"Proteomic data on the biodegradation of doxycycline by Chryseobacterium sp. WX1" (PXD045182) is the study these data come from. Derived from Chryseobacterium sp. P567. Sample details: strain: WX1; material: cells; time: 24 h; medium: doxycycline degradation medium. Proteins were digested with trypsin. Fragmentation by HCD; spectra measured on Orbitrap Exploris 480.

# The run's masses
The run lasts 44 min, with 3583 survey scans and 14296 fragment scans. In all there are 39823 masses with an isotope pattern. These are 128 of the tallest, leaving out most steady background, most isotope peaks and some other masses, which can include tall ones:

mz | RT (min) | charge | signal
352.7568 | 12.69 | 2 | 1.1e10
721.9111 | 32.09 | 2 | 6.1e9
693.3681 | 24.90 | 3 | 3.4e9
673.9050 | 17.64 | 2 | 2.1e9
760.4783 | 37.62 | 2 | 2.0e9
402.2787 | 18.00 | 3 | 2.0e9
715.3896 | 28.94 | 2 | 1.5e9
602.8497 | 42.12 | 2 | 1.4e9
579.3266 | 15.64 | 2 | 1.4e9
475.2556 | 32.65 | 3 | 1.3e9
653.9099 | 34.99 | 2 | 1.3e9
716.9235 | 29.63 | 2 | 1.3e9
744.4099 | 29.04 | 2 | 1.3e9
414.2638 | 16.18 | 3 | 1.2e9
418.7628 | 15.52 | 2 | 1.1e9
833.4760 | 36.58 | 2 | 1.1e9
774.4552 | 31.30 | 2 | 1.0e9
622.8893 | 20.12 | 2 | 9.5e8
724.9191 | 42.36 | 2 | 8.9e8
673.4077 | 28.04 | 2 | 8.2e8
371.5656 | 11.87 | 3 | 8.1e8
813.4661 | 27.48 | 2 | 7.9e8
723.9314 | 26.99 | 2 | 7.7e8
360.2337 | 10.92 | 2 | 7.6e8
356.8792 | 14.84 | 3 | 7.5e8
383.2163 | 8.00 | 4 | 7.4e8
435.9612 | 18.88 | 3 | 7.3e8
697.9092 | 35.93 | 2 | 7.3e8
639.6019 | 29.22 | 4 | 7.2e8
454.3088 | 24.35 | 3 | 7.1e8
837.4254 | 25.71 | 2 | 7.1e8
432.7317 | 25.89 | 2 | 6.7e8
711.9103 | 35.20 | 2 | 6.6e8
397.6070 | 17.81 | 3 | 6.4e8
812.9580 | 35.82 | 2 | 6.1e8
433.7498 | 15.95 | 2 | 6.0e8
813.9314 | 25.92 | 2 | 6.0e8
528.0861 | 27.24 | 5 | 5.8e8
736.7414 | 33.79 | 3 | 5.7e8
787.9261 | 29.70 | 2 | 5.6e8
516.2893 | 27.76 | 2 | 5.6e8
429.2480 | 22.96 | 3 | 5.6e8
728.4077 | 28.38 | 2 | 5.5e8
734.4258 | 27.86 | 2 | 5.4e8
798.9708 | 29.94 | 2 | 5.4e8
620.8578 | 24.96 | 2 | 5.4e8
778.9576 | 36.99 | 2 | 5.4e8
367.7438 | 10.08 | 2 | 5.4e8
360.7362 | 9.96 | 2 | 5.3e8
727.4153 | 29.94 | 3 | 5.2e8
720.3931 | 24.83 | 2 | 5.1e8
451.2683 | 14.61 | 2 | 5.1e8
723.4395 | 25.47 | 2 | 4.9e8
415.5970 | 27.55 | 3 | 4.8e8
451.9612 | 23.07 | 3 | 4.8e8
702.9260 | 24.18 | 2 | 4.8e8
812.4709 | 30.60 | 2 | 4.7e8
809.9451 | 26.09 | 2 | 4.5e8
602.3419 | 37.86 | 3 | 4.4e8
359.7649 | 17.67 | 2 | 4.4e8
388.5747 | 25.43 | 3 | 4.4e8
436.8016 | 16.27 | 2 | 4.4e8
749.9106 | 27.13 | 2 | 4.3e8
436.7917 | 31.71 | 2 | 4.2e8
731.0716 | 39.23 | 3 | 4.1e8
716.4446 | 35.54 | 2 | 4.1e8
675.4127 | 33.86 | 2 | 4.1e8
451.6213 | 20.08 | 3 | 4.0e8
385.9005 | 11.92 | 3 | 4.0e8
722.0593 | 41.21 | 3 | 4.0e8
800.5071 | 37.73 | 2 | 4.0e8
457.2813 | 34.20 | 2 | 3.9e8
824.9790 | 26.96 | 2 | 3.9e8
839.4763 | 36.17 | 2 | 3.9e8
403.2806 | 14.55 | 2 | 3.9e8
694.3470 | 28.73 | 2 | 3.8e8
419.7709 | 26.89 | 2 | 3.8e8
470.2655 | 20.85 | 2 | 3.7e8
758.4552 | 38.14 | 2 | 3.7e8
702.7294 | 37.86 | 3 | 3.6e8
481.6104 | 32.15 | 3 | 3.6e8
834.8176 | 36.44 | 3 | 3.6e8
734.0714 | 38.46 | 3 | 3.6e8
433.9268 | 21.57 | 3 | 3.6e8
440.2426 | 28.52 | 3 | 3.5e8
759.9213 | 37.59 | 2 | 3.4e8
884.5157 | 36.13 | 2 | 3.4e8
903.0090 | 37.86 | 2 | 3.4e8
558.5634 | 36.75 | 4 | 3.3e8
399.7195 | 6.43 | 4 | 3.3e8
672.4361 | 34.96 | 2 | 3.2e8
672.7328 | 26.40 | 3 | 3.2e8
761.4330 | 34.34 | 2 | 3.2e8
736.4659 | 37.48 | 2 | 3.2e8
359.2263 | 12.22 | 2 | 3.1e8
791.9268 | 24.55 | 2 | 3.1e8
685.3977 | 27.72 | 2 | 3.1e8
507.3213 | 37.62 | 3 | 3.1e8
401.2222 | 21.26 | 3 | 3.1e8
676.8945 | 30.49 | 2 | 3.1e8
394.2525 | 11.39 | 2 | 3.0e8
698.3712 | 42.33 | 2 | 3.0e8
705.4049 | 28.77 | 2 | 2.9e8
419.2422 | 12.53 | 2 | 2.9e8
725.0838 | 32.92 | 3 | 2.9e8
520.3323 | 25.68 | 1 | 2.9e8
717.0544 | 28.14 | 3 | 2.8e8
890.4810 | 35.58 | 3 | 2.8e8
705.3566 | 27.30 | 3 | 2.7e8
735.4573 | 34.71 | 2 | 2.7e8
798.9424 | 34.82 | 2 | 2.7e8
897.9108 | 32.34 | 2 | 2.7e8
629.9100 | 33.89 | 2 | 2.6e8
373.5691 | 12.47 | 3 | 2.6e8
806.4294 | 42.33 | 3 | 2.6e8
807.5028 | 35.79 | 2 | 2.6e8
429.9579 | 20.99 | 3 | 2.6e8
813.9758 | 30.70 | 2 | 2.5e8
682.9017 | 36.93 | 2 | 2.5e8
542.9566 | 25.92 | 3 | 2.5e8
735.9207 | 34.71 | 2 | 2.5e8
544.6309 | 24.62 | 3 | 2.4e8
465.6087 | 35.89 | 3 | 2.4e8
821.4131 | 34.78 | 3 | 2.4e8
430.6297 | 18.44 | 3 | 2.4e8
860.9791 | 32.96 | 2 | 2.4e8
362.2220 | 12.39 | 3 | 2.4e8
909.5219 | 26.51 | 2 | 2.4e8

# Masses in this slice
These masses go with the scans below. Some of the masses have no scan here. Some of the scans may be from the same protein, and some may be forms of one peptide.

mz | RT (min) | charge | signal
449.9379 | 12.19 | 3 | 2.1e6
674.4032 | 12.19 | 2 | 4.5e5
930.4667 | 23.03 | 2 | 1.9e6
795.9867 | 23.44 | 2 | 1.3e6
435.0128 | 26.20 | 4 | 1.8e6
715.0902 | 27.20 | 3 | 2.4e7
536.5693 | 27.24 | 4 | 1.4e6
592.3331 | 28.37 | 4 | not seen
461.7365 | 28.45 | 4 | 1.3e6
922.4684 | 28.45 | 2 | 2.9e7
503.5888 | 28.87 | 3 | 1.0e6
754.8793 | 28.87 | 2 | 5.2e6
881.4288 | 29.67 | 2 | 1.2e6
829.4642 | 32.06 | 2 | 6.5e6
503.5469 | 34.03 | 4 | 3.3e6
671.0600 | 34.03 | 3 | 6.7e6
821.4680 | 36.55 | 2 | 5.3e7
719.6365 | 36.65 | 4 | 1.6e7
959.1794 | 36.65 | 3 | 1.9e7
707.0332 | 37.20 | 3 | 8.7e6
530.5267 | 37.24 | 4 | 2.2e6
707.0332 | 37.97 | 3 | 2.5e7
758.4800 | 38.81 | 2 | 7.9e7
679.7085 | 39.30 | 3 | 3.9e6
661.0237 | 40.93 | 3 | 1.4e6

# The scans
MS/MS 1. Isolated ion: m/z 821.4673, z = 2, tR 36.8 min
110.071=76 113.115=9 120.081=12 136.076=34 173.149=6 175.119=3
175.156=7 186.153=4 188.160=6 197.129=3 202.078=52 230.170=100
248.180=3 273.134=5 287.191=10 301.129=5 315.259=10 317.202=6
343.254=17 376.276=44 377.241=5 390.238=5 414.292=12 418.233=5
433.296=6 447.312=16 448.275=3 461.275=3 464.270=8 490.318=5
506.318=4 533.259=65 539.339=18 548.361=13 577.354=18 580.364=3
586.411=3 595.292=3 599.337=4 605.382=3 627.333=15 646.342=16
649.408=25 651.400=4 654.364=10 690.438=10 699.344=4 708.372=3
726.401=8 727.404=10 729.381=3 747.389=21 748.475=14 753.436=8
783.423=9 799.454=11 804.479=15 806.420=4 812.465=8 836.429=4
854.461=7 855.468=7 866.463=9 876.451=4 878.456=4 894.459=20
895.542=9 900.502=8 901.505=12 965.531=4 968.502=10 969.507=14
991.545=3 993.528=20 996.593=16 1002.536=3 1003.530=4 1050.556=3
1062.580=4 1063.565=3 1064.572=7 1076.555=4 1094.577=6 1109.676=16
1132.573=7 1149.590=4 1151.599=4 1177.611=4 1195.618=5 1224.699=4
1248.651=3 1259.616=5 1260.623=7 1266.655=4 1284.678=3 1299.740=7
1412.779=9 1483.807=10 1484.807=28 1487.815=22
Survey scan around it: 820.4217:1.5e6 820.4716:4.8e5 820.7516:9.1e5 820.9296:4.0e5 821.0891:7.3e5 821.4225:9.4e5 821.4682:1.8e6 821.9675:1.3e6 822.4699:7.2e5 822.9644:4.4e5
Annotated peaks: 120.081 (immonium F) | 230.170 (tag ion) | 287.191 (b1) | 376.276 (y1) | 390.238 (a2) | 418.233 (b2) | 447.312 (y2) | 448.275 (y6++) | 461.275 (int. ITFV) | 533.259 (b3) | 548.361 (y3) | 646.342 (b4) | 649.408 (y4) | 729.381 (b5-H2O) | 747.389 (b5) | 748.475 (y5) | 812.465 (p-H2O++) | 866.463 (a6) | 876.451 (b6-H2O) | 894.459 (b6) | 895.542 (y6) | 965.531 (a7) | 993.528 (b7) | 996.593 (y7) | 1076.555 (b8-H2O) | 1094.577 (b8) | 1109.676 (y8) | 1177.611 (b9-H2O) | 1195.618 (b9) | 1224.699 (y9) | 1248.651 (b10-H2O) | 1266.655 (b10)
Possible sequences:
1) (tmt)-GMDITFVTTAK(tmt) | 0.99

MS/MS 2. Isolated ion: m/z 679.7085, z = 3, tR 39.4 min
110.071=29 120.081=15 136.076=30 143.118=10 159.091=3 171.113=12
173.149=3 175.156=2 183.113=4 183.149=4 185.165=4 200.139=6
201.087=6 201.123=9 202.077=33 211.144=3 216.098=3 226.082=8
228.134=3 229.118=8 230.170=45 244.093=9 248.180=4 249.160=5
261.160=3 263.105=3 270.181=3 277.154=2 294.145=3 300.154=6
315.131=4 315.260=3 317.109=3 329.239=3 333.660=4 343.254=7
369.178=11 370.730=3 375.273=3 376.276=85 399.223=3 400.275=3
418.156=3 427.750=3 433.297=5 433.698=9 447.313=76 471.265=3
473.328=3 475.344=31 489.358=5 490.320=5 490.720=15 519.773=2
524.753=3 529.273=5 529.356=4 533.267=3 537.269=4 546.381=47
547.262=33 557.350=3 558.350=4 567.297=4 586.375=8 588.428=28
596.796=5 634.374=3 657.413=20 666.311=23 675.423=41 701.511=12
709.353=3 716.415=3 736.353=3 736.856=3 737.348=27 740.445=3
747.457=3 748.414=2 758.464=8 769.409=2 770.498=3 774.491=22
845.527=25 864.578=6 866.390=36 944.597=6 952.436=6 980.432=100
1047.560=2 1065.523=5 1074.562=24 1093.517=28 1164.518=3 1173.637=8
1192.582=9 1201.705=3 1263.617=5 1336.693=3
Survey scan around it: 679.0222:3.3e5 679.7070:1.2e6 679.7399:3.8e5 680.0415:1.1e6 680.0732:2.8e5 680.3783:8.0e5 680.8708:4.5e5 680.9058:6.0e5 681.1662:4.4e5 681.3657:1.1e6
Annotated peaks: 120.081 (immonium F) | 143.118 (int. VA-CO) | 171.113 (int. VA) | 200.139 (int. NI-CO) | 201.087 (int. EA) | 201.123 (int. VE-CO) | 216.098 (int. EN-CO) | 226.082 (int. EN-H2O) | 228.134 (int. NI) | 229.118 (int. VE) | 230.170 (tag ion) | 244.093 (int. EN) | 270.181 (int. VAV) | 300.154 (int. AVE) | 315.131 (int. AEN) | 376.276 (y1) | 399.223 (int. VAVE) | 447.313 (y2) | 529.356 (y3-NH3) | 537.269 (b2) | 546.381 (y3) | 657.413 (y4-H2O) | 666.311 (b3) | 675.423 (y4) | 709.353 (a4) | 737.348 (b4) | 774.491 (y5) | 845.527 (y6) | 866.390 (b5) | 944.597 (y7) | 952.436 (a6) | 980.432 (b6) | 1065.523 (a7) | 1093.517 (b7) | 1192.582 (b8) | 1263.617 (b9)
Possible sequences:
1) (tmt)-FC(cam)EAENIVAVEVAK(tmt) | 0.99

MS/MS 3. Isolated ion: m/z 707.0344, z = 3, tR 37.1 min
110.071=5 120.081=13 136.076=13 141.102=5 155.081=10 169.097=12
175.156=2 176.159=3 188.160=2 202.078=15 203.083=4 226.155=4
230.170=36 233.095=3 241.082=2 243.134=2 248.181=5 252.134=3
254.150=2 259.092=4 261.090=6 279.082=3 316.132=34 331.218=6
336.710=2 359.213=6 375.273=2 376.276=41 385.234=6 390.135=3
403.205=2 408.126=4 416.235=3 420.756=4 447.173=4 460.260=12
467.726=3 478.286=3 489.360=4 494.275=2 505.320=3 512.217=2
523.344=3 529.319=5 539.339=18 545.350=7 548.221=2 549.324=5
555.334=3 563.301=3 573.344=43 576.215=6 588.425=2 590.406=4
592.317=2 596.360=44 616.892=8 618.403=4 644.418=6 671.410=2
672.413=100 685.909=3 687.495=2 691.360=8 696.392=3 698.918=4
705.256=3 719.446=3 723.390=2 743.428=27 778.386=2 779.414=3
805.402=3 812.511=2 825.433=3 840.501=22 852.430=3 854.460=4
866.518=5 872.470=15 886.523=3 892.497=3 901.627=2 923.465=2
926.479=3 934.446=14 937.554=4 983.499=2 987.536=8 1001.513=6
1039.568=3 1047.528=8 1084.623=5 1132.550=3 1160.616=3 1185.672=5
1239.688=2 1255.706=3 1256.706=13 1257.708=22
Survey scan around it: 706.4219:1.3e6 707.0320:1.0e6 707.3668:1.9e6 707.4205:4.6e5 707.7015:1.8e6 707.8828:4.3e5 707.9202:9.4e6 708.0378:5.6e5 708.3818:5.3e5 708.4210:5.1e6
Annotated peaks: 120.081 (immonium F) | 136.076 (immonium Y) | 141.102 (int. PA-CO) | 169.097 (int. PA) | 230.170 (tag ion) | 233.095 (int. ME-CO) | 241.082 (int. EE-H2O) | 259.092 (int. EE) | 261.090 (int. ME) | 279.082 (int. M(ox)M) | 316.132 (int. PAM(ox)) | 331.218 (a1) | 359.213 (b1) | 376.276 (y1) | 390.135 (int. MEE) | 408.126 (int. M(ox)ME) | 447.173 (int. PAM(ox)M) | 460.260 (b2) | 539.339 (y2) | 545.350 (a3) | 555.334 (b3-H2O) | 573.344 (b3) | 576.215 (int. PAM(ox)ME) | 596.360 (y3) | 644.418 (a4) | 672.413 (b4) | 705.256 (int. PAM(ox)MEE) | 743.428 (y4) | 812.511 (a6) | 840.501 (b6) | 854.460 (y5-H2O) | 872.470 (y5) | 983.499 (y6-H2O) | 987.536 (b7) | 1001.513 (y6) | 1132.550 (y7)
Possible sequences:
1) (tmt)-ETIVPAM(ox)MEEFGYK(tmt) | 0.99

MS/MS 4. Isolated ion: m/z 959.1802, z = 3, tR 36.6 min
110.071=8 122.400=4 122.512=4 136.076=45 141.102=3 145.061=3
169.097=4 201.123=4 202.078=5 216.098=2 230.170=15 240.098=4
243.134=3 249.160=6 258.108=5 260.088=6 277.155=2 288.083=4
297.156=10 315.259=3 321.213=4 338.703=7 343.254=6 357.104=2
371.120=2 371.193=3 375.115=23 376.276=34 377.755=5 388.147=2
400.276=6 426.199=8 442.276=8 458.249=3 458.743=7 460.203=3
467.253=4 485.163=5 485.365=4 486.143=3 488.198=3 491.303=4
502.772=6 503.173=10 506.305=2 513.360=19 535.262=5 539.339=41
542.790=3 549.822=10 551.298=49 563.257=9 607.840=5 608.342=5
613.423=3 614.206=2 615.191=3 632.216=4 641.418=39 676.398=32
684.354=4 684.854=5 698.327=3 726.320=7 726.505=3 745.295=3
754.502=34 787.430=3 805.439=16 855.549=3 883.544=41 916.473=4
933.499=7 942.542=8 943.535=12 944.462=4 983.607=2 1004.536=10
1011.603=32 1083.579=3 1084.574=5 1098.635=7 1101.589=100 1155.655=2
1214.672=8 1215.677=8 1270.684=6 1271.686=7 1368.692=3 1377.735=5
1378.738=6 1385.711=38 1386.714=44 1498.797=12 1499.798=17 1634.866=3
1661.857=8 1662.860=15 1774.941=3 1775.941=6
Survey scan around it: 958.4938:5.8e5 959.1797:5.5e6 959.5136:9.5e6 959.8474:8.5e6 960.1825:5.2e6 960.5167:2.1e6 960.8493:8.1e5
Annotated peaks: 110.071 (immonium H) | 136.076 (immonium Y) | 141.102 (int. PA-CO) | 145.061 (int. SG) | 169.097 (int. PA) | 216.098 (int. QS) | 230.170 (tag ion) | 240.098 (int. EQ-H2O) | 243.134 (int. LE) | 249.160 (int. IY-CO) | 258.108 (int. EQ) | 260.088 (int. SGD) | 277.155 (int. IY) | 288.083 (int. GDD) | 297.156 (int. PAQ) | 315.259 (a1) | 338.703 (y3++) | 343.254 (b1) | 371.193 (int. QLE) | 375.115 (int. SGDD) | 376.276 (y1) | 388.147 (int. QSGD) | 400.276 (b2) | 426.199 (int. PAQE) | 458.249 (y5-H2O++) | 458.743 (y5-NH3++) | 467.253 (y5++) | 485.365 (a3) | 502.772 (y6++) | 513.360 (b3) | 539.339 (y2) | 542.790 (y7-NH3++) | 551.298 (y7++) | 563.257 (int. PAQEH) | 607.840 (y8++) | 608.342 (y8++ iso1) | 613.423 (a4) | 641.418 (b4) | 676.398 (y3) | 726.320 (int. PAQEHY) | 726.505 (a5) | 754.502 (b5) | 787.430 (y4-H2O) | 805.439 (y4) | 855.549 (a6) | 883.544 (b6) | 916.473 (y5-NH3) | 933.499 (y5) | 983.607 (a7) | 1004.536 (y6) | 1011.603 (b7) | 1083.579 (y7-H2O) | 1098.635 (b8) | 1101.589 (y7) | 1155.655 (b9) | 1214.672 (y8) | 1215.677 (y8 iso1) | 1270.684 (b10) | 1271.686 (b10 iso1) | 1368.692 (b11-NH3) | 1377.735 (y9) | 1378.738 (y9 iso1) | 1385.711 (b11) | 1386.714 (b11 iso1) | 1498.797 (b12) | 1499.798 (b12 iso1) | 1661.857 (b13) | 1662.860 (b13 iso1) | 1774.941 (b14)
Possible sequences:
1) (tmt)-LGIQLEQSGDDIYIPAQEHYK(tmt) | 0.99

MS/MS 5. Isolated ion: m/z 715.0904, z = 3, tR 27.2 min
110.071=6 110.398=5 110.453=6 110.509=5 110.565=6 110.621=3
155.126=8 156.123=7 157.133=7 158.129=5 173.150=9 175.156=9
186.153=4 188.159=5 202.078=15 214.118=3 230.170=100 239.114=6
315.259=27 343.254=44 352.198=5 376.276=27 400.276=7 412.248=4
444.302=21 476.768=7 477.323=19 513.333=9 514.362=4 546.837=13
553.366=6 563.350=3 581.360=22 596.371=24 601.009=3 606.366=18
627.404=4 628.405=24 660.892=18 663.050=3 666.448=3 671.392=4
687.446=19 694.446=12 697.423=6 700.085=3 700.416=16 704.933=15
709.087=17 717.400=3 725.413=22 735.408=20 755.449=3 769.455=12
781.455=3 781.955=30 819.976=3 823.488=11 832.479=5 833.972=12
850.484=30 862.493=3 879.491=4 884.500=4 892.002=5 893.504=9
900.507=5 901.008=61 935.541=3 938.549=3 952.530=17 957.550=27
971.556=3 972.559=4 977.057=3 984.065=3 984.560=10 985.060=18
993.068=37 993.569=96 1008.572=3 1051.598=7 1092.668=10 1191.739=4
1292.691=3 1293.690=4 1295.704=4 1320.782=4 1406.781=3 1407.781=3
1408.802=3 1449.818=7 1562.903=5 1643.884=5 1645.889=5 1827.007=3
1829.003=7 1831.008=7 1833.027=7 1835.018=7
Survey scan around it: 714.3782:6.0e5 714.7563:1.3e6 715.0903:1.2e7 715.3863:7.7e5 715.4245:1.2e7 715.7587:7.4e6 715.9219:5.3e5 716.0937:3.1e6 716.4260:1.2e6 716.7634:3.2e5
Annotated peaks: 110.071 (immonium H) | 230.170 (tag ion) | 239.114 (int. TH) | 315.259 (a1) | 343.254 (b1) | 352.198 (int. THL) | 376.276 (y1) | 412.248 (b5++) | 444.302 (b2) | 476.768 (b6++) | 477.323 (y2) | 546.837 (y5++) | 553.366 (a3) | 563.350 (b3-H2O) | 581.360 (b3) | 596.371 (y6++) | 601.009 (y11+++) | 606.366 (y3) | 660.892 (y7++) | 666.448 (a4) | 694.446 (b4) | 704.933 (b8++) | 709.087 (p-H2O+++) | 717.400 (y4-H2O) | 725.413 (y8++) | 735.408 (y4) | 769.455 (b9++) | 781.955 (y9++) | 823.488 (b5) | 833.972 (b10++) | 850.484 (y10++) | 884.500 (b11++) | 892.002 (y11-H2O++) | 901.008 (y11++) | 952.530 (b6) | 1051.598 (b7) | 1092.668 (y5) | 1191.739 (y6) | 1320.782 (y7) | 1449.818 (y8) | 1562.903 (y9)
Possible sequences:
1) (tmt)-ITHLEEVK(tmt)EETK(tmt) | 0.99

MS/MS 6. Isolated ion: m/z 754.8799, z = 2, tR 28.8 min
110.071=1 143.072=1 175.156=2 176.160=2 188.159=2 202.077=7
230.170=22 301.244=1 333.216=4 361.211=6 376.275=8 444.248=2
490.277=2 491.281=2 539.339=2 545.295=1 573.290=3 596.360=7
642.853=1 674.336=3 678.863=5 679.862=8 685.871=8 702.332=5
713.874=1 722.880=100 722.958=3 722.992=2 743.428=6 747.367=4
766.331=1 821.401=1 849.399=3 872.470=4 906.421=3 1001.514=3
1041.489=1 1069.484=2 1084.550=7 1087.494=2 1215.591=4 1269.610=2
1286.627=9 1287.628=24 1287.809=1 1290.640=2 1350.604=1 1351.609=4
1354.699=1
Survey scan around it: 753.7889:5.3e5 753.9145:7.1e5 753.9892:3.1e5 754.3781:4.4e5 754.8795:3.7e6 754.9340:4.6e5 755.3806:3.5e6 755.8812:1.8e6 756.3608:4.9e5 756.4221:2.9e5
Compared with scan 3, this peptide measures about 610.34 Da lighter. Shared peaks include that scan's y1, y2, y3, y4, y5 and y6.
Annotated peaks: 230.170 (tag ion) | 333.216 (a1) | 361.211 (b1) | 376.275 (y1) | 444.248 (b2-CH4SO) | 539.339 (y2) | 573.290 (b3-CH4SO) | 596.360 (y3) | 702.332 (b4-CH4SO) | 722.880 (p-CH4SO++) | 743.428 (y4) | 766.331 (b4) | 849.399 (b5-CH4SO) | 872.470 (y5) | 906.421 (b6-CH4SO) | 1001.514 (y6) | 1069.484 (b7-CH4SO) | 1084.550 (y7-CH4SO)
Possible sequences:
1) (tmt)-MM(ox)EEFGYK(tmt) | 0.85

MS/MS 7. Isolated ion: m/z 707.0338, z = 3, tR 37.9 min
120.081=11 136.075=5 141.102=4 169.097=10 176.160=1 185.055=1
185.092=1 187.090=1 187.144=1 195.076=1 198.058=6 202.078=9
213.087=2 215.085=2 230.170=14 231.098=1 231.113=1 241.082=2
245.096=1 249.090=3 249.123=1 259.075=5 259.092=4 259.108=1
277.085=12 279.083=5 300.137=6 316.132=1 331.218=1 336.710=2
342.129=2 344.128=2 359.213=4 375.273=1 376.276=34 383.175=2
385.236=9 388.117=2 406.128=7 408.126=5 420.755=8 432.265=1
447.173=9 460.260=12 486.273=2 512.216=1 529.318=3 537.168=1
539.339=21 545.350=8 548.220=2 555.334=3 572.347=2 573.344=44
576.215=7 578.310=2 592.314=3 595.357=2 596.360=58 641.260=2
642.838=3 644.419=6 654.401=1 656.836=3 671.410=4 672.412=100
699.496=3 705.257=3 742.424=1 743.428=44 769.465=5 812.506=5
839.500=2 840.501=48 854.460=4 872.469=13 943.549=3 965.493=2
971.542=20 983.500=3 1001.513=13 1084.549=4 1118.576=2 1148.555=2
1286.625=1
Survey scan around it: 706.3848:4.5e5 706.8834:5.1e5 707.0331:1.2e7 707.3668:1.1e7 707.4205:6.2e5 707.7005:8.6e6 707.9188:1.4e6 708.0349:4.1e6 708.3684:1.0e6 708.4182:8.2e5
The same precursor as scan 3. A modification may sit on another residue here, which would move the fragments between the two sites. Shared peaks include scan 3's b4, b6, y1, y2, y3, y4, y5 and y6.
Annotated peaks: 120.081 (immonium F) | 136.075 (immonium Y) | 141.102 (int. PA-CO) | 169.097 (int. PA) | 230.170 (tag ion) | 231.098 (int. EE-CO) | 241.082 (int. EE-H2O) | 249.090 (int. M(ox)E-CO) | 259.075 (int. M(ox)E-H2O) | 259.092 (int. EE) | 277.085 (int. M(ox)E) | 279.083 (int. MM(ox)) | 300.137 (int. PAM) | 331.218 (a1) | 359.213 (b1) | 376.276 (y1) | 388.117 (int. M(ox)EE-H2O) | 406.128 (int. M(ox)EE) | 408.126 (int. MM(ox)E) | 432.265 (a2) | 447.173 (int. PAMM(ox)) | 460.260 (b2) | 537.168 (int. MM(ox)EE) | 539.339 (y2) | 545.350 (a3) | 555.334 (b3-H2O) | 573.344 (b3) | 576.215 (int. PAMM(ox)E) | 596.360 (y3) | 644.419 (a4) | 654.401 (b4-H2O) | 672.412 (b4) | 705.257 (int. PAMM(ox)EE) | 743.428 (y4) | 769.465 (b5) | 812.506 (a6) | 840.501 (b6) | 854.460 (y5-H2O) | 872.469 (y5) | 943.549 (a7) | 971.542 (b7) | 983.500 (y6-H2O) | 1001.513 (y6) | 1084.549 (y7-CH4SO) | 1118.576 (b8) | 1148.555 (y7) | 1286.625 (y9-CH4SO)
Possible sequences:
1) (tmt)-ETIVPAMM(ox)EEFGYK(tmt) | 0.99

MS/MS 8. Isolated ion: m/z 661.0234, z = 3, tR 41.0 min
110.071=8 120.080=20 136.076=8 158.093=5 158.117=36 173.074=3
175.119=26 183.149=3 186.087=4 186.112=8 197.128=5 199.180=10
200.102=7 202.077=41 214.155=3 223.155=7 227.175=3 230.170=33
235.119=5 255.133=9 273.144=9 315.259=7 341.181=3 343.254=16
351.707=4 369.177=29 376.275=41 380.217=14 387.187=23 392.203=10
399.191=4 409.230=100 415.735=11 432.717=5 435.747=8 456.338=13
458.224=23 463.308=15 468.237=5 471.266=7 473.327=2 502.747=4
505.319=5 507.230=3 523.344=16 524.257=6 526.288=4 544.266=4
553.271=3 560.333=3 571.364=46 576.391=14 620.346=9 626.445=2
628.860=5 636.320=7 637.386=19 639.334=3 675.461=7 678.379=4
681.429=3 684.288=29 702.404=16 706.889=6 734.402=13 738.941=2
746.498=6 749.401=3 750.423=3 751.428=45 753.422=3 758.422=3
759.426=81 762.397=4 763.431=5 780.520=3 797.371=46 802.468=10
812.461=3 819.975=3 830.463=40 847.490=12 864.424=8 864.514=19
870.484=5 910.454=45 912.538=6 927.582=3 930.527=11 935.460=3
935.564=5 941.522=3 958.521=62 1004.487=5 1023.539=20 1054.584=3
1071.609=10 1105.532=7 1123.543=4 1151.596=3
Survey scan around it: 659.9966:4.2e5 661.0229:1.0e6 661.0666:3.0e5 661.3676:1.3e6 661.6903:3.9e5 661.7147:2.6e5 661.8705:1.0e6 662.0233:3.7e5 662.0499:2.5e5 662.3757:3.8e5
Annotated peaks: 110.071 (immonium H) | 158.093 (y1-NH3) | 175.119 (y1) | 199.180 (int. II-CO) | 200.102 (int. AQ) | 227.175 (int. II) | 230.170 (tag ion) | 235.119 (int. PH) | 315.259 (a1) | 343.254 (b1) | 392.203 (y3-NH3) | 399.191 (y6++) | 409.230 (y3) | 456.338 (b2) | 507.230 (y4-NH3) | 524.257 (y4) | 571.364 (b3) | 684.288 (y5) | 702.404 (b4) | 759.426 (b5) | 797.371 (y6) | 802.468 (a6) | 830.463 (b6) | 910.454 (y7) | 930.527 (a7) | 958.521 (b7) | 1023.539 (y8) | 1054.584 (b8-NH3) | 1071.609 (b8) | 1151.596 (y9)
Possible sequences:
1) (tmt)-LIDMGAQIILC(cam)DPHR | 0.99

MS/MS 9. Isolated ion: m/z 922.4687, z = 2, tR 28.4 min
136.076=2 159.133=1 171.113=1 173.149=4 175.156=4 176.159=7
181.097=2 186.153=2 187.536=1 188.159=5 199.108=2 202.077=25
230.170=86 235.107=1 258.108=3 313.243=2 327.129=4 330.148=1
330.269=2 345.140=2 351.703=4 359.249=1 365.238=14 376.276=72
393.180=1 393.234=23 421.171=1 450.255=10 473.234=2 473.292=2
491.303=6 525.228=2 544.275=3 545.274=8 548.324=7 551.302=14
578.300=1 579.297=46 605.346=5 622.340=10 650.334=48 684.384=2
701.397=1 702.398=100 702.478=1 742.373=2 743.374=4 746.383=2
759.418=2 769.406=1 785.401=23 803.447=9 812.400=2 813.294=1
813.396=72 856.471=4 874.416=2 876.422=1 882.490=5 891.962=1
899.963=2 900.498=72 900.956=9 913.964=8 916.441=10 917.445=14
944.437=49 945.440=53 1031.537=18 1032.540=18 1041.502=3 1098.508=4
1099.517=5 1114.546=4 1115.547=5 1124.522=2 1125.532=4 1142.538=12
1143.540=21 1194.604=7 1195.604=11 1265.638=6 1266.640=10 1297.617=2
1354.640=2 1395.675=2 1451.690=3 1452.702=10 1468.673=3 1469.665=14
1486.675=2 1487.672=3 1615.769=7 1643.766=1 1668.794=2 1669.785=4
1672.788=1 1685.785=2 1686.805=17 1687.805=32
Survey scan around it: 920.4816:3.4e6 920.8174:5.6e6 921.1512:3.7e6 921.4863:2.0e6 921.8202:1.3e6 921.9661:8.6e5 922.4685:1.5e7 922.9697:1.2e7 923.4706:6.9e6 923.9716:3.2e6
Annotated peaks: 136.076 (immonium Y) | 171.113 (int. PT-CO) | 181.097 (int. PT-H2O) | 199.108 (int. PT) | 230.170 (tag ion) | 235.107 (int. AY) | 258.108 (int. GEA) | 327.129 (int. PGGD) | 330.148 (int. MPT) | 359.249 (y1-NH3) | 365.238 (a1) | 376.276 (y1) | 393.234 (b1) | 421.171 (int. GEAY) | 450.255 (b2) | 473.292 (y2-H2O) | 491.303 (y2) | 525.228 (int. PTPGGD) | 548.324 (y3) | 551.302 (a3) | 579.297 (b3) | 605.346 (y4) | 622.340 (a4) | 650.334 (b4) | 684.384 (y5-H2O) | 702.398 (y5) | 785.401 (a5) | 803.447 (y6) | 813.396 (b5) | 882.490 (y7-H2O) | 900.498 (y7) | 913.964 (p-NH3++) | 916.441 (a6) | 944.437 (b6) | 945.440 (b6 iso1) | 1031.537 (y8) | 1032.540 (y8 iso1) | 1114.546 (a8) | 1124.522 (b8-H2O) | 1142.538 (b8) | 1194.604 (y9) | 1265.638 (y10) | 1468.673 (b12)
Possible sequences:
1) (tmt)-YGEAYMPTPGGDK(tmt) | 0.99

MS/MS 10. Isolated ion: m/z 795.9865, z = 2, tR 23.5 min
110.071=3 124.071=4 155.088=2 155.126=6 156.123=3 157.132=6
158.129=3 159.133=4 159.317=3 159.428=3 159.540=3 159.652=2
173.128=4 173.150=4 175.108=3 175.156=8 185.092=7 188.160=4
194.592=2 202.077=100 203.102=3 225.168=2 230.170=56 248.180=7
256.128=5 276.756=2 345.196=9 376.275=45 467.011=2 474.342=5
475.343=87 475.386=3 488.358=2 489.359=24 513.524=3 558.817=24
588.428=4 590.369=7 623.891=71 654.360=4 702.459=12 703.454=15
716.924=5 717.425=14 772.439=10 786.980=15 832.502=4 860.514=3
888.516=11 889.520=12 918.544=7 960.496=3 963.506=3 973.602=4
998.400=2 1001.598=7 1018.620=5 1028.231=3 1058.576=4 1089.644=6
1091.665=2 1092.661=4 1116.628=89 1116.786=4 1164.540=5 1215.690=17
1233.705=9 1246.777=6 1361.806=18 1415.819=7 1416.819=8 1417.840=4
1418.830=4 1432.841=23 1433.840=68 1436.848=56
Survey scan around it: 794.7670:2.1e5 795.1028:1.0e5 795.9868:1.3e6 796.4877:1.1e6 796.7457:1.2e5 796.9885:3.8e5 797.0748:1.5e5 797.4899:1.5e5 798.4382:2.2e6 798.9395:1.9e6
Annotated peaks: 230.170 (tag ion) | 345.196 (b1) | 376.275 (y1) | 475.343 (y2) | 558.817 (b6++) | 590.369 (y3) | 623.891 (y7++) | 702.459 (b2) | 703.454 (y4) | 786.980 (p-H2O++) | 832.502 (y5) | 888.516 (b4) | 889.520 (y6) | 973.602 (a5) | 1001.598 (b5) | 1116.628 (b6) | 1215.690 (b7) | 1246.777 (y7)
Possible sequences:
1) (tmt)-DK(tmt)GELDVK(tmt) | 0.95

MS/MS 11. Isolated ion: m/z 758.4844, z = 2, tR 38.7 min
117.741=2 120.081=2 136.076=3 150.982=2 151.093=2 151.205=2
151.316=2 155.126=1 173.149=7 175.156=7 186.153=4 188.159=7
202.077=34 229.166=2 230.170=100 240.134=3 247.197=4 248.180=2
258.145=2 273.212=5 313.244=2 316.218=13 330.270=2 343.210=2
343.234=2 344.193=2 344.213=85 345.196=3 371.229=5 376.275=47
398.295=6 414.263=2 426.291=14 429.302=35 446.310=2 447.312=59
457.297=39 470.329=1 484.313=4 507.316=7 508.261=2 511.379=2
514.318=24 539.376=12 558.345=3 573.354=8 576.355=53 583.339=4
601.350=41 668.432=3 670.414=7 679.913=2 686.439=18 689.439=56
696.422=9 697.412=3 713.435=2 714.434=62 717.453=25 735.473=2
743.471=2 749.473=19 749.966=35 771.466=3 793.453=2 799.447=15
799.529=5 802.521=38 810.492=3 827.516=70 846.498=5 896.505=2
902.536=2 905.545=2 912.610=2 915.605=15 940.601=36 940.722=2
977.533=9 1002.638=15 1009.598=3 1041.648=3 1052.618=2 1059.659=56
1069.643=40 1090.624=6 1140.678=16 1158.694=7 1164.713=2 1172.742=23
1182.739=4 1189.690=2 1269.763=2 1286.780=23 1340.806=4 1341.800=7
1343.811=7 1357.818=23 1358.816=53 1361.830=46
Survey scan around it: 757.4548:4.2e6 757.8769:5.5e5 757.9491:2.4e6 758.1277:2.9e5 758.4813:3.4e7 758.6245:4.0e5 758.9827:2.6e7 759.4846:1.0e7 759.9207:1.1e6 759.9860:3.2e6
Annotated peaks: 230.170 (tag ion) | 240.134 (int. IGS-H2O) | 258.145 (int. IGS) | 316.218 (a1) | 344.213 (b1) | 371.229 (int. IGSL) | 376.275 (y1) | 429.302 (a2) | 447.312 (y2) | 457.297 (b2) | 514.318 (b3) | 558.345 (y3-H2O) | 573.354 (a4) | 576.355 (y3) | 583.339 (b4-H2O) | 601.350 (b4) | 686.439 (a5) | 689.439 (y4) | 696.422 (b5-H2O) | 697.412 (b5-NH3) | 714.434 (b5) | 749.473 (p-H2O++) | 749.966 (p-NH3++) | 802.521 (y5) | 810.492 (b6-NH3) | 827.516 (b6) | 912.610 (a7) | 915.605 (y6) | 940.601 (b7) | 1002.638 (y7) | 1041.648 (y8-H2O) | 1052.618 (b8-NH3) | 1059.659 (y8) | 1069.643 (b8) | 1140.678 (b9) | 1172.742 (y9)
Possible sequences:
1) (tmt)-NIGSLIIEAK(tmt) | 0.90

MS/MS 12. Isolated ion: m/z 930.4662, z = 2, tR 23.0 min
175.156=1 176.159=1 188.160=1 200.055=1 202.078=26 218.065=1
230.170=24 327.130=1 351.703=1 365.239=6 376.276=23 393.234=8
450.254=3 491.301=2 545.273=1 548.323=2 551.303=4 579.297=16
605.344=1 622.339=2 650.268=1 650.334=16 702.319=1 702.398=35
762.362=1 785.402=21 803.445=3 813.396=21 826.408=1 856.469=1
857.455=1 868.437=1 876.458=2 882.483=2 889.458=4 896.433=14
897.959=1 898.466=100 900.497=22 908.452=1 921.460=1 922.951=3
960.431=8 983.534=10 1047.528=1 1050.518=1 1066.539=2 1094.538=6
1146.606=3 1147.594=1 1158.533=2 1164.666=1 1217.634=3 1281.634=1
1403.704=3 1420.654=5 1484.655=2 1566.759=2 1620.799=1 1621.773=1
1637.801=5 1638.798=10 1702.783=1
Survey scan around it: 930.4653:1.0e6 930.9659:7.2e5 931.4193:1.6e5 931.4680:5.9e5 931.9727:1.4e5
Against scan 9, this peptide measures about 15.99 Da heavier. Shared peaks include scan 9's b5, y1, y2, y3, y4, y5, y6 and y7. Moved by the same mass: scan 9's b6 to 960.431, b8 to 1158.533, b12 to 1484.655, y8 to 1047.528, y10 to 1281.634.
Annotated peaks: 230.170 (tag ion) | 327.130 (int. PGGD) | 365.239 (a1) | 376.276 (y1) | 393.234 (b1) | 450.254 (b2) | 491.301 (y2) | 548.323 (y3) | 551.303 (a3) | 579.297 (b3) | 605.344 (y4) | 622.339 (a4) | 650.334 (b4) | 702.398 (y5) | 785.402 (a5) | 803.445 (y6) | 813.396 (b5) | 882.483 (y7-H2O) | 896.433 (b6-CH4SO) | 898.466 (p-CH4SO++) | 900.497 (y7) | 921.460 (p-H2O++) | 960.431 (b6) | 983.534 (y8-CH4SO) | 1047.528 (y8) | 1094.538 (b8-CH4SO) | 1158.533 (b8) | 1217.634 (y10-CH4SO) | 1281.634 (y10) | 1403.704 (y12-CH4SO) | 1420.654 (b12-CH4SO) | 1484.655 (b12)
Possible sequences:
1) (tmt)-YGEAYM(ox)PTPGGDK(tmt) | 0.99

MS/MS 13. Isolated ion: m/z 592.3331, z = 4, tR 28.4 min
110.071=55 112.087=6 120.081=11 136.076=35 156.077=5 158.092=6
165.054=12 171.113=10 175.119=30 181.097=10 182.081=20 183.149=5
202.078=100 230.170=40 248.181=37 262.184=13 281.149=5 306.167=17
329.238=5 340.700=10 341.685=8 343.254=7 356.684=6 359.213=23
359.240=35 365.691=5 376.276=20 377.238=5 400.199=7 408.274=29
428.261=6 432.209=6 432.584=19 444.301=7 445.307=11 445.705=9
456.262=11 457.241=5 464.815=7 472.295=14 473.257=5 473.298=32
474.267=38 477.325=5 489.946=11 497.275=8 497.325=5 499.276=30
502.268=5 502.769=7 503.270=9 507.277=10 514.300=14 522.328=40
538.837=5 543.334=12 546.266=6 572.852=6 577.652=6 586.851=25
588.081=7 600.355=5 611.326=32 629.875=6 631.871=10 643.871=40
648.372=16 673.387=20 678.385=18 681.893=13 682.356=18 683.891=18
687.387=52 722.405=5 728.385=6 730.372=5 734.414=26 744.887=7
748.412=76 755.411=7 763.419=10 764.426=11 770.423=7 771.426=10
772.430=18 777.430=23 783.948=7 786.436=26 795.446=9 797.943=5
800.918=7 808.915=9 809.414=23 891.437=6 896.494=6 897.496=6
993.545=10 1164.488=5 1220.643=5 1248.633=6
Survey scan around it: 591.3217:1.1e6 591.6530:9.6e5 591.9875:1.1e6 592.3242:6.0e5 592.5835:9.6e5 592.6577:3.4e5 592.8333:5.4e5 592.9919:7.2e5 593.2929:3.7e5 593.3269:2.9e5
Annotated peaks: 110.071 (immonium H) | 112.087 (immonium R-NH3) | 158.092 (y1-NH3) | 175.119 (y1) | 230.170 (tag ion) | 306.167 (y5++) | 341.685 (y6++) | 343.254 (b1) | 359.240 (y3) | 408.274 (b3++) | 457.241 (y4-NH3) | 464.815 (b4++) | 474.267 (y4) | 497.275 (y9++) | 522.328 (b5++) | 586.851 (b6++) | 588.081 (p-NH3++++) | 611.326 (y5) | 643.871 (b7++) | 678.385 (b8-H2O++) | 682.356 (y6) | 687.387 (b8++) | 777.430 (b10-H2O++) | 786.436 (b10++) | 795.446 (y7) | 896.494 (y8) | 897.496 (y8 iso1) | 993.545 (y9)
Possible sequences:
1) (tmt)-IK(tmt)DLDENSPTLAHN(deam)AIR | 0.99

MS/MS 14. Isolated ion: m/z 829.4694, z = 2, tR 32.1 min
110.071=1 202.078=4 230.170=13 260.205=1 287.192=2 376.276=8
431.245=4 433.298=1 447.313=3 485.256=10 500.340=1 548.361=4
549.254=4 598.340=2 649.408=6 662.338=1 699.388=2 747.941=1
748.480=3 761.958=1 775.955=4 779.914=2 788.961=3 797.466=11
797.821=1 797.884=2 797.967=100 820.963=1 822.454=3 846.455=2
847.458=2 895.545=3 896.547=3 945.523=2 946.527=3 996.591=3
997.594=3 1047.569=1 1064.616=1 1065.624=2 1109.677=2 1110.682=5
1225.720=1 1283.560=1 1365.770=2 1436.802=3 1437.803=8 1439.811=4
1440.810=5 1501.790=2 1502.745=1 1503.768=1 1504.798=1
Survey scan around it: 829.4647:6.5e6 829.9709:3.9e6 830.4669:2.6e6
Relative to scan 1, the neutral mass is about 16.00 Da heavier. The peaks in common include scan 1's y1, y2, y3, y4, y5, y6, y7 and y8. Shifted by that mass: that scan's b3 to 549.254, b4 to 662.338.
Annotated peaks: 230.170 (tag ion) | 287.192 (b1) | 376.276 (y1) | 447.313 (y2) | 485.256 (b3-CH4SO) | 548.361 (y3) | 549.254 (b3) | 598.340 (b4-CH4SO) | 649.408 (y4) | 662.338 (b4) | 699.388 (b5-CH4SO) | 748.480 (y5) | 797.466 (p-CH4SO++) | 846.455 (b6-CH4SO) | 895.545 (y6) | 896.547 (y6 iso1) | 945.523 (b7-CH4SO) | 996.591 (y7) | 1109.677 (y8)
Possible sequences:
1) (tmt)-GM(ox)DITFVTTAK(tmt) | 0.90

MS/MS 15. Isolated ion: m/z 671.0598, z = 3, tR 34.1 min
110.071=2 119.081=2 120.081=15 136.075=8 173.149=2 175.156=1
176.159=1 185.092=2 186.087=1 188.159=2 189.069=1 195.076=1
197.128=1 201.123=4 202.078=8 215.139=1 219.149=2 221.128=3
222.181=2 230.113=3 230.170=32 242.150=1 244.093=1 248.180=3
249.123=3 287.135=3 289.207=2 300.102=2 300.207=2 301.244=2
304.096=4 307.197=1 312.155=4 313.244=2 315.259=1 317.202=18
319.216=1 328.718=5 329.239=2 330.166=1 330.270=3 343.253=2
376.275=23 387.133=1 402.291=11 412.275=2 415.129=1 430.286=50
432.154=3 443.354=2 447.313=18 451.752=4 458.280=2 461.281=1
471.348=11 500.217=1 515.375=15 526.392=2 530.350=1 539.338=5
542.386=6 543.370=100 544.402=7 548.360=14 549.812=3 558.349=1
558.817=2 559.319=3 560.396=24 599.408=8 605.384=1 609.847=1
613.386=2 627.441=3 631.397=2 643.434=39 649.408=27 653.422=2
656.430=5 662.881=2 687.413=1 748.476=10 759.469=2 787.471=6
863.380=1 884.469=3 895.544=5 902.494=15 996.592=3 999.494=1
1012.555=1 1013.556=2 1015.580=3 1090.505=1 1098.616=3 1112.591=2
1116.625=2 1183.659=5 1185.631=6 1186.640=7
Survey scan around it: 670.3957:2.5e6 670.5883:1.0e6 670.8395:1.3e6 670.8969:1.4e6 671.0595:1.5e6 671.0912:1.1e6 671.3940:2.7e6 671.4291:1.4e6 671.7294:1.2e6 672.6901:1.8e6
Compared with scan 1, this peptide measures about 369.24 Da heavier. Recurring here: scan 1's y1, y2, y3, y4, y5, y6 and y7. Moved by the same mass: scan 1's b1 to 656.430 (b4 here), b2 to 787.471 (b5 here), b3 to 902.494 (b6 here), b4 to 1015.580 (b7 here), b5 to 1116.625 (b8 here).
Annotated peaks: 120.081 (immonium F) | 230.170 (tag ion) | 300.207 (b3++) | 304.096 (int. GMD) | 312.155 (int. DIT-H2O) | 328.718 (b4++) | 330.166 (int. DIT) | 330.270 (a1) | 376.275 (y1) | 430.286 (y2-NH3) | 432.154 (int. QGMD) | 443.354 (a2) | 447.313 (y2) | 451.752 (b6++) | 471.348 (b2) | 530.350 (y3-H2O) | 548.360 (y3) | 549.812 (b8-H2O++) | 558.817 (b8++) | 559.319 (b8++ iso1) | 599.408 (b3) | 631.397 (y4-H2O) | 649.408 (y4) | 656.430 (b4) | 748.476 (y5) | 759.469 (a5) | 787.471 (b5) | 895.544 (y6) | 902.494 (b6) | 996.592 (y7) | 1015.580 (b7) | 1098.616 (b8-H2O) | 1116.625 (b8)
Possible sequences:
1) K(tmt)IQGMDITFVTTAK(tmt) | 0.95

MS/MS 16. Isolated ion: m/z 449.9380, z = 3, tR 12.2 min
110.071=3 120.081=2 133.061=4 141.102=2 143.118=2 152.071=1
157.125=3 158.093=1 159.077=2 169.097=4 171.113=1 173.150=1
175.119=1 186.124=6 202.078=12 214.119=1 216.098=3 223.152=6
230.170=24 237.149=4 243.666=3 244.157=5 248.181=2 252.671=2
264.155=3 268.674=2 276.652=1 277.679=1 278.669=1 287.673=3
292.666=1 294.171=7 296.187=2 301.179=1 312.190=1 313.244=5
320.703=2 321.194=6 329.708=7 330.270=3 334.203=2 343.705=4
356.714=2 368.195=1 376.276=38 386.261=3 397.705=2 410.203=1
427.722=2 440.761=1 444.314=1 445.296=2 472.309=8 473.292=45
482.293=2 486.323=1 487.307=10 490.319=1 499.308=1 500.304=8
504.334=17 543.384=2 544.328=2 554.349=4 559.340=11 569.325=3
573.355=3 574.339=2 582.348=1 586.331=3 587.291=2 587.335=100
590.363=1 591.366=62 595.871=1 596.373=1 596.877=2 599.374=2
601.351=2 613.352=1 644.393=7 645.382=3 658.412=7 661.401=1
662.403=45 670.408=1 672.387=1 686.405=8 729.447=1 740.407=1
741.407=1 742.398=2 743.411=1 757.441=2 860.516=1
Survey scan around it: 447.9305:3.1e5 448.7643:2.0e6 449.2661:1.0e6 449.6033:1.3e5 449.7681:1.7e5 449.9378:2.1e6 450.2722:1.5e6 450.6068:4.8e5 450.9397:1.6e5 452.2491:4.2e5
Annotated peaks: 143.118 (int. VA-CO) | 159.077 (int. AS) | 171.113 (int. VA) | 186.124 (int. NV-CO) | 214.119 (int. NV) | 216.098 (int. SQ) | 230.170 (tag ion) | 237.149 (b2++) | 244.157 (y2-NH3++) | 252.671 (y2++) | 287.673 (y3-NH3++) | 294.171 (b3++) | 296.187 (y3++) | 343.705 (b4++) | 376.276 (y1) | 444.314 (int. K(tmt)N-CO) | 445.296 (a2) | 472.309 (int. K(tmt)N) | 473.292 (b2) | 486.323 (y2-H2O) | 487.307 (y2-NH3) | 504.334 (y2) | 559.340 (a3) | 569.325 (b3-H2O) | 573.355 (y3-H2O) | 574.339 (y3-NH3) | 587.335 (b3) | 591.366 (y3) | 644.393 (y4-H2O) | 645.382 (y4-NH3) | 658.412 (a4) | 662.403 (y4) | 686.405 (b4) | 729.447 (a5) | 740.407 (b5-NH3) | 757.441 (b5)
Possible sequences:
1) DK(tmt)NVASQK(tmt) | 0.99

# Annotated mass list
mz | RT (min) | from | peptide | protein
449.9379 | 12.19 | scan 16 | DK(tmt)NVASQK(tmt) | Phosphoribosylformylglycinamidine synthase (A0A411DIW3)
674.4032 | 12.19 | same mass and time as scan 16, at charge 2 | DK(tmt)NVASQK(tmt) | Phosphoribosylformylglycinamidine synthase (A0A411DIW3)
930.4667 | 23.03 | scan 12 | (tmt)-YGEAYM(ox)PTPGGDK(tmt) | murA
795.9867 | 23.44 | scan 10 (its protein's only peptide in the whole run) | (tmt)-DK(tmt)GELDVK(tmt) | Homoserine dehydrogenase (A0A5R9PWI7) (rests on one peptide)
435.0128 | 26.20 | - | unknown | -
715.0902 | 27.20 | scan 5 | (tmt)-ITHLEEVK(tmt)EETK(tmt) | Phosphoribosylformylglycinamidine synthase (A0A411DIW3)
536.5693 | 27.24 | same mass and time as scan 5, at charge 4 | (tmt)-ITHLEEVK(tmt)EETK(tmt) | Phosphoribosylformylglycinamidine synthase (A0A411DIW3)
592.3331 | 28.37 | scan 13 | (tmt)-IK(tmt)DLDENSPTLAHN(deam)AIR | Phosphoribosylformylglycinamidine synthase (A0A411DIW3)
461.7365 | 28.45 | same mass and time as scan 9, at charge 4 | (tmt)-YGEAYMPTPGGDK(tmt) | murA
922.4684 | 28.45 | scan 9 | (tmt)-YGEAYMPTPGGDK(tmt) | murA
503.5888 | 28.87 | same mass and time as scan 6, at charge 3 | (tmt)-MM(ox)EEFGYK(tmt) | rplE
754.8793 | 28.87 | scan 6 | (tmt)-MM(ox)EEFGYK(tmt) | rplE
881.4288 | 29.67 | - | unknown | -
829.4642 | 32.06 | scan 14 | (tmt)-GM(ox)DITFVTTAK(tmt) | rplE
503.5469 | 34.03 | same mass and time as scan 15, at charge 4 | K(tmt)IQGMDITFVTTAK(tmt) | rplE
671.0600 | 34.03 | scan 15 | K(tmt)IQGMDITFVTTAK(tmt) | rplE
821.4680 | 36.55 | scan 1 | (tmt)-GMDITFVTTAK(tmt) | rplE
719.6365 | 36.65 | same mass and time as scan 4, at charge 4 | (tmt)-LGIQLEQSGDDIYIPAQEHYK(tmt) | murA
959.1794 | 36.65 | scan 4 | (tmt)-LGIQLEQSGDDIYIPAQEHYK(tmt) | murA
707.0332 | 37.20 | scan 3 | (tmt)-ETIVPAM(ox)MEEFGYK(tmt) | rplE
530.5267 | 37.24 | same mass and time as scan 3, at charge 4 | (tmt)-ETIVPAM(ox)MEEFGYK(tmt) | rplE
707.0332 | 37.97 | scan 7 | (tmt)-ETIVPAMM(ox)EEFGYK(tmt) | rplE
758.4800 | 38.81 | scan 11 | (tmt)-NIGSLIIEAK(tmt) | Phosphoribosylformylglycinamidine synthase (A0A411DIW3)
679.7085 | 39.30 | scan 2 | (tmt)-FC(cam)EAENIVAVEVAK(tmt) | Phosphoribosylformylglycinamidine synthase (A0A411DIW3)
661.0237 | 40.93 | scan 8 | (tmt)-LIDMGAQIILC(cam)DPHR | murA

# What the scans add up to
- Scans 1, 3, 6, 7, 14 and 15: 4 peptides of Large ribosomal subunit protein uL5 (rplE, A0A411DNG2, Chryseobacterium indologenes). These scans cover residues 13-26 and 151-164 of its 183 residues.
- Scans 2, 5, 11, 13 and 16: 5 peptides of Phosphoribosylformylglycinamidine synthase (EU348_03130, A0A411DIW3, Chryseobacterium indologenes). These scans cover residues 558-571, 608-619, 632-639, 883-892 and 1090-1106 of its 1231 residues.
- Scans 4, 8, 9 and 12: 3 peptides of UDP-N-acetylglucosamine 1-carboxyvinyltransferase (murA, A0A411DK22, Chryseobacterium indologenes). These scans cover residues 111-123, 277-297 and 353-367 of its 435 residues.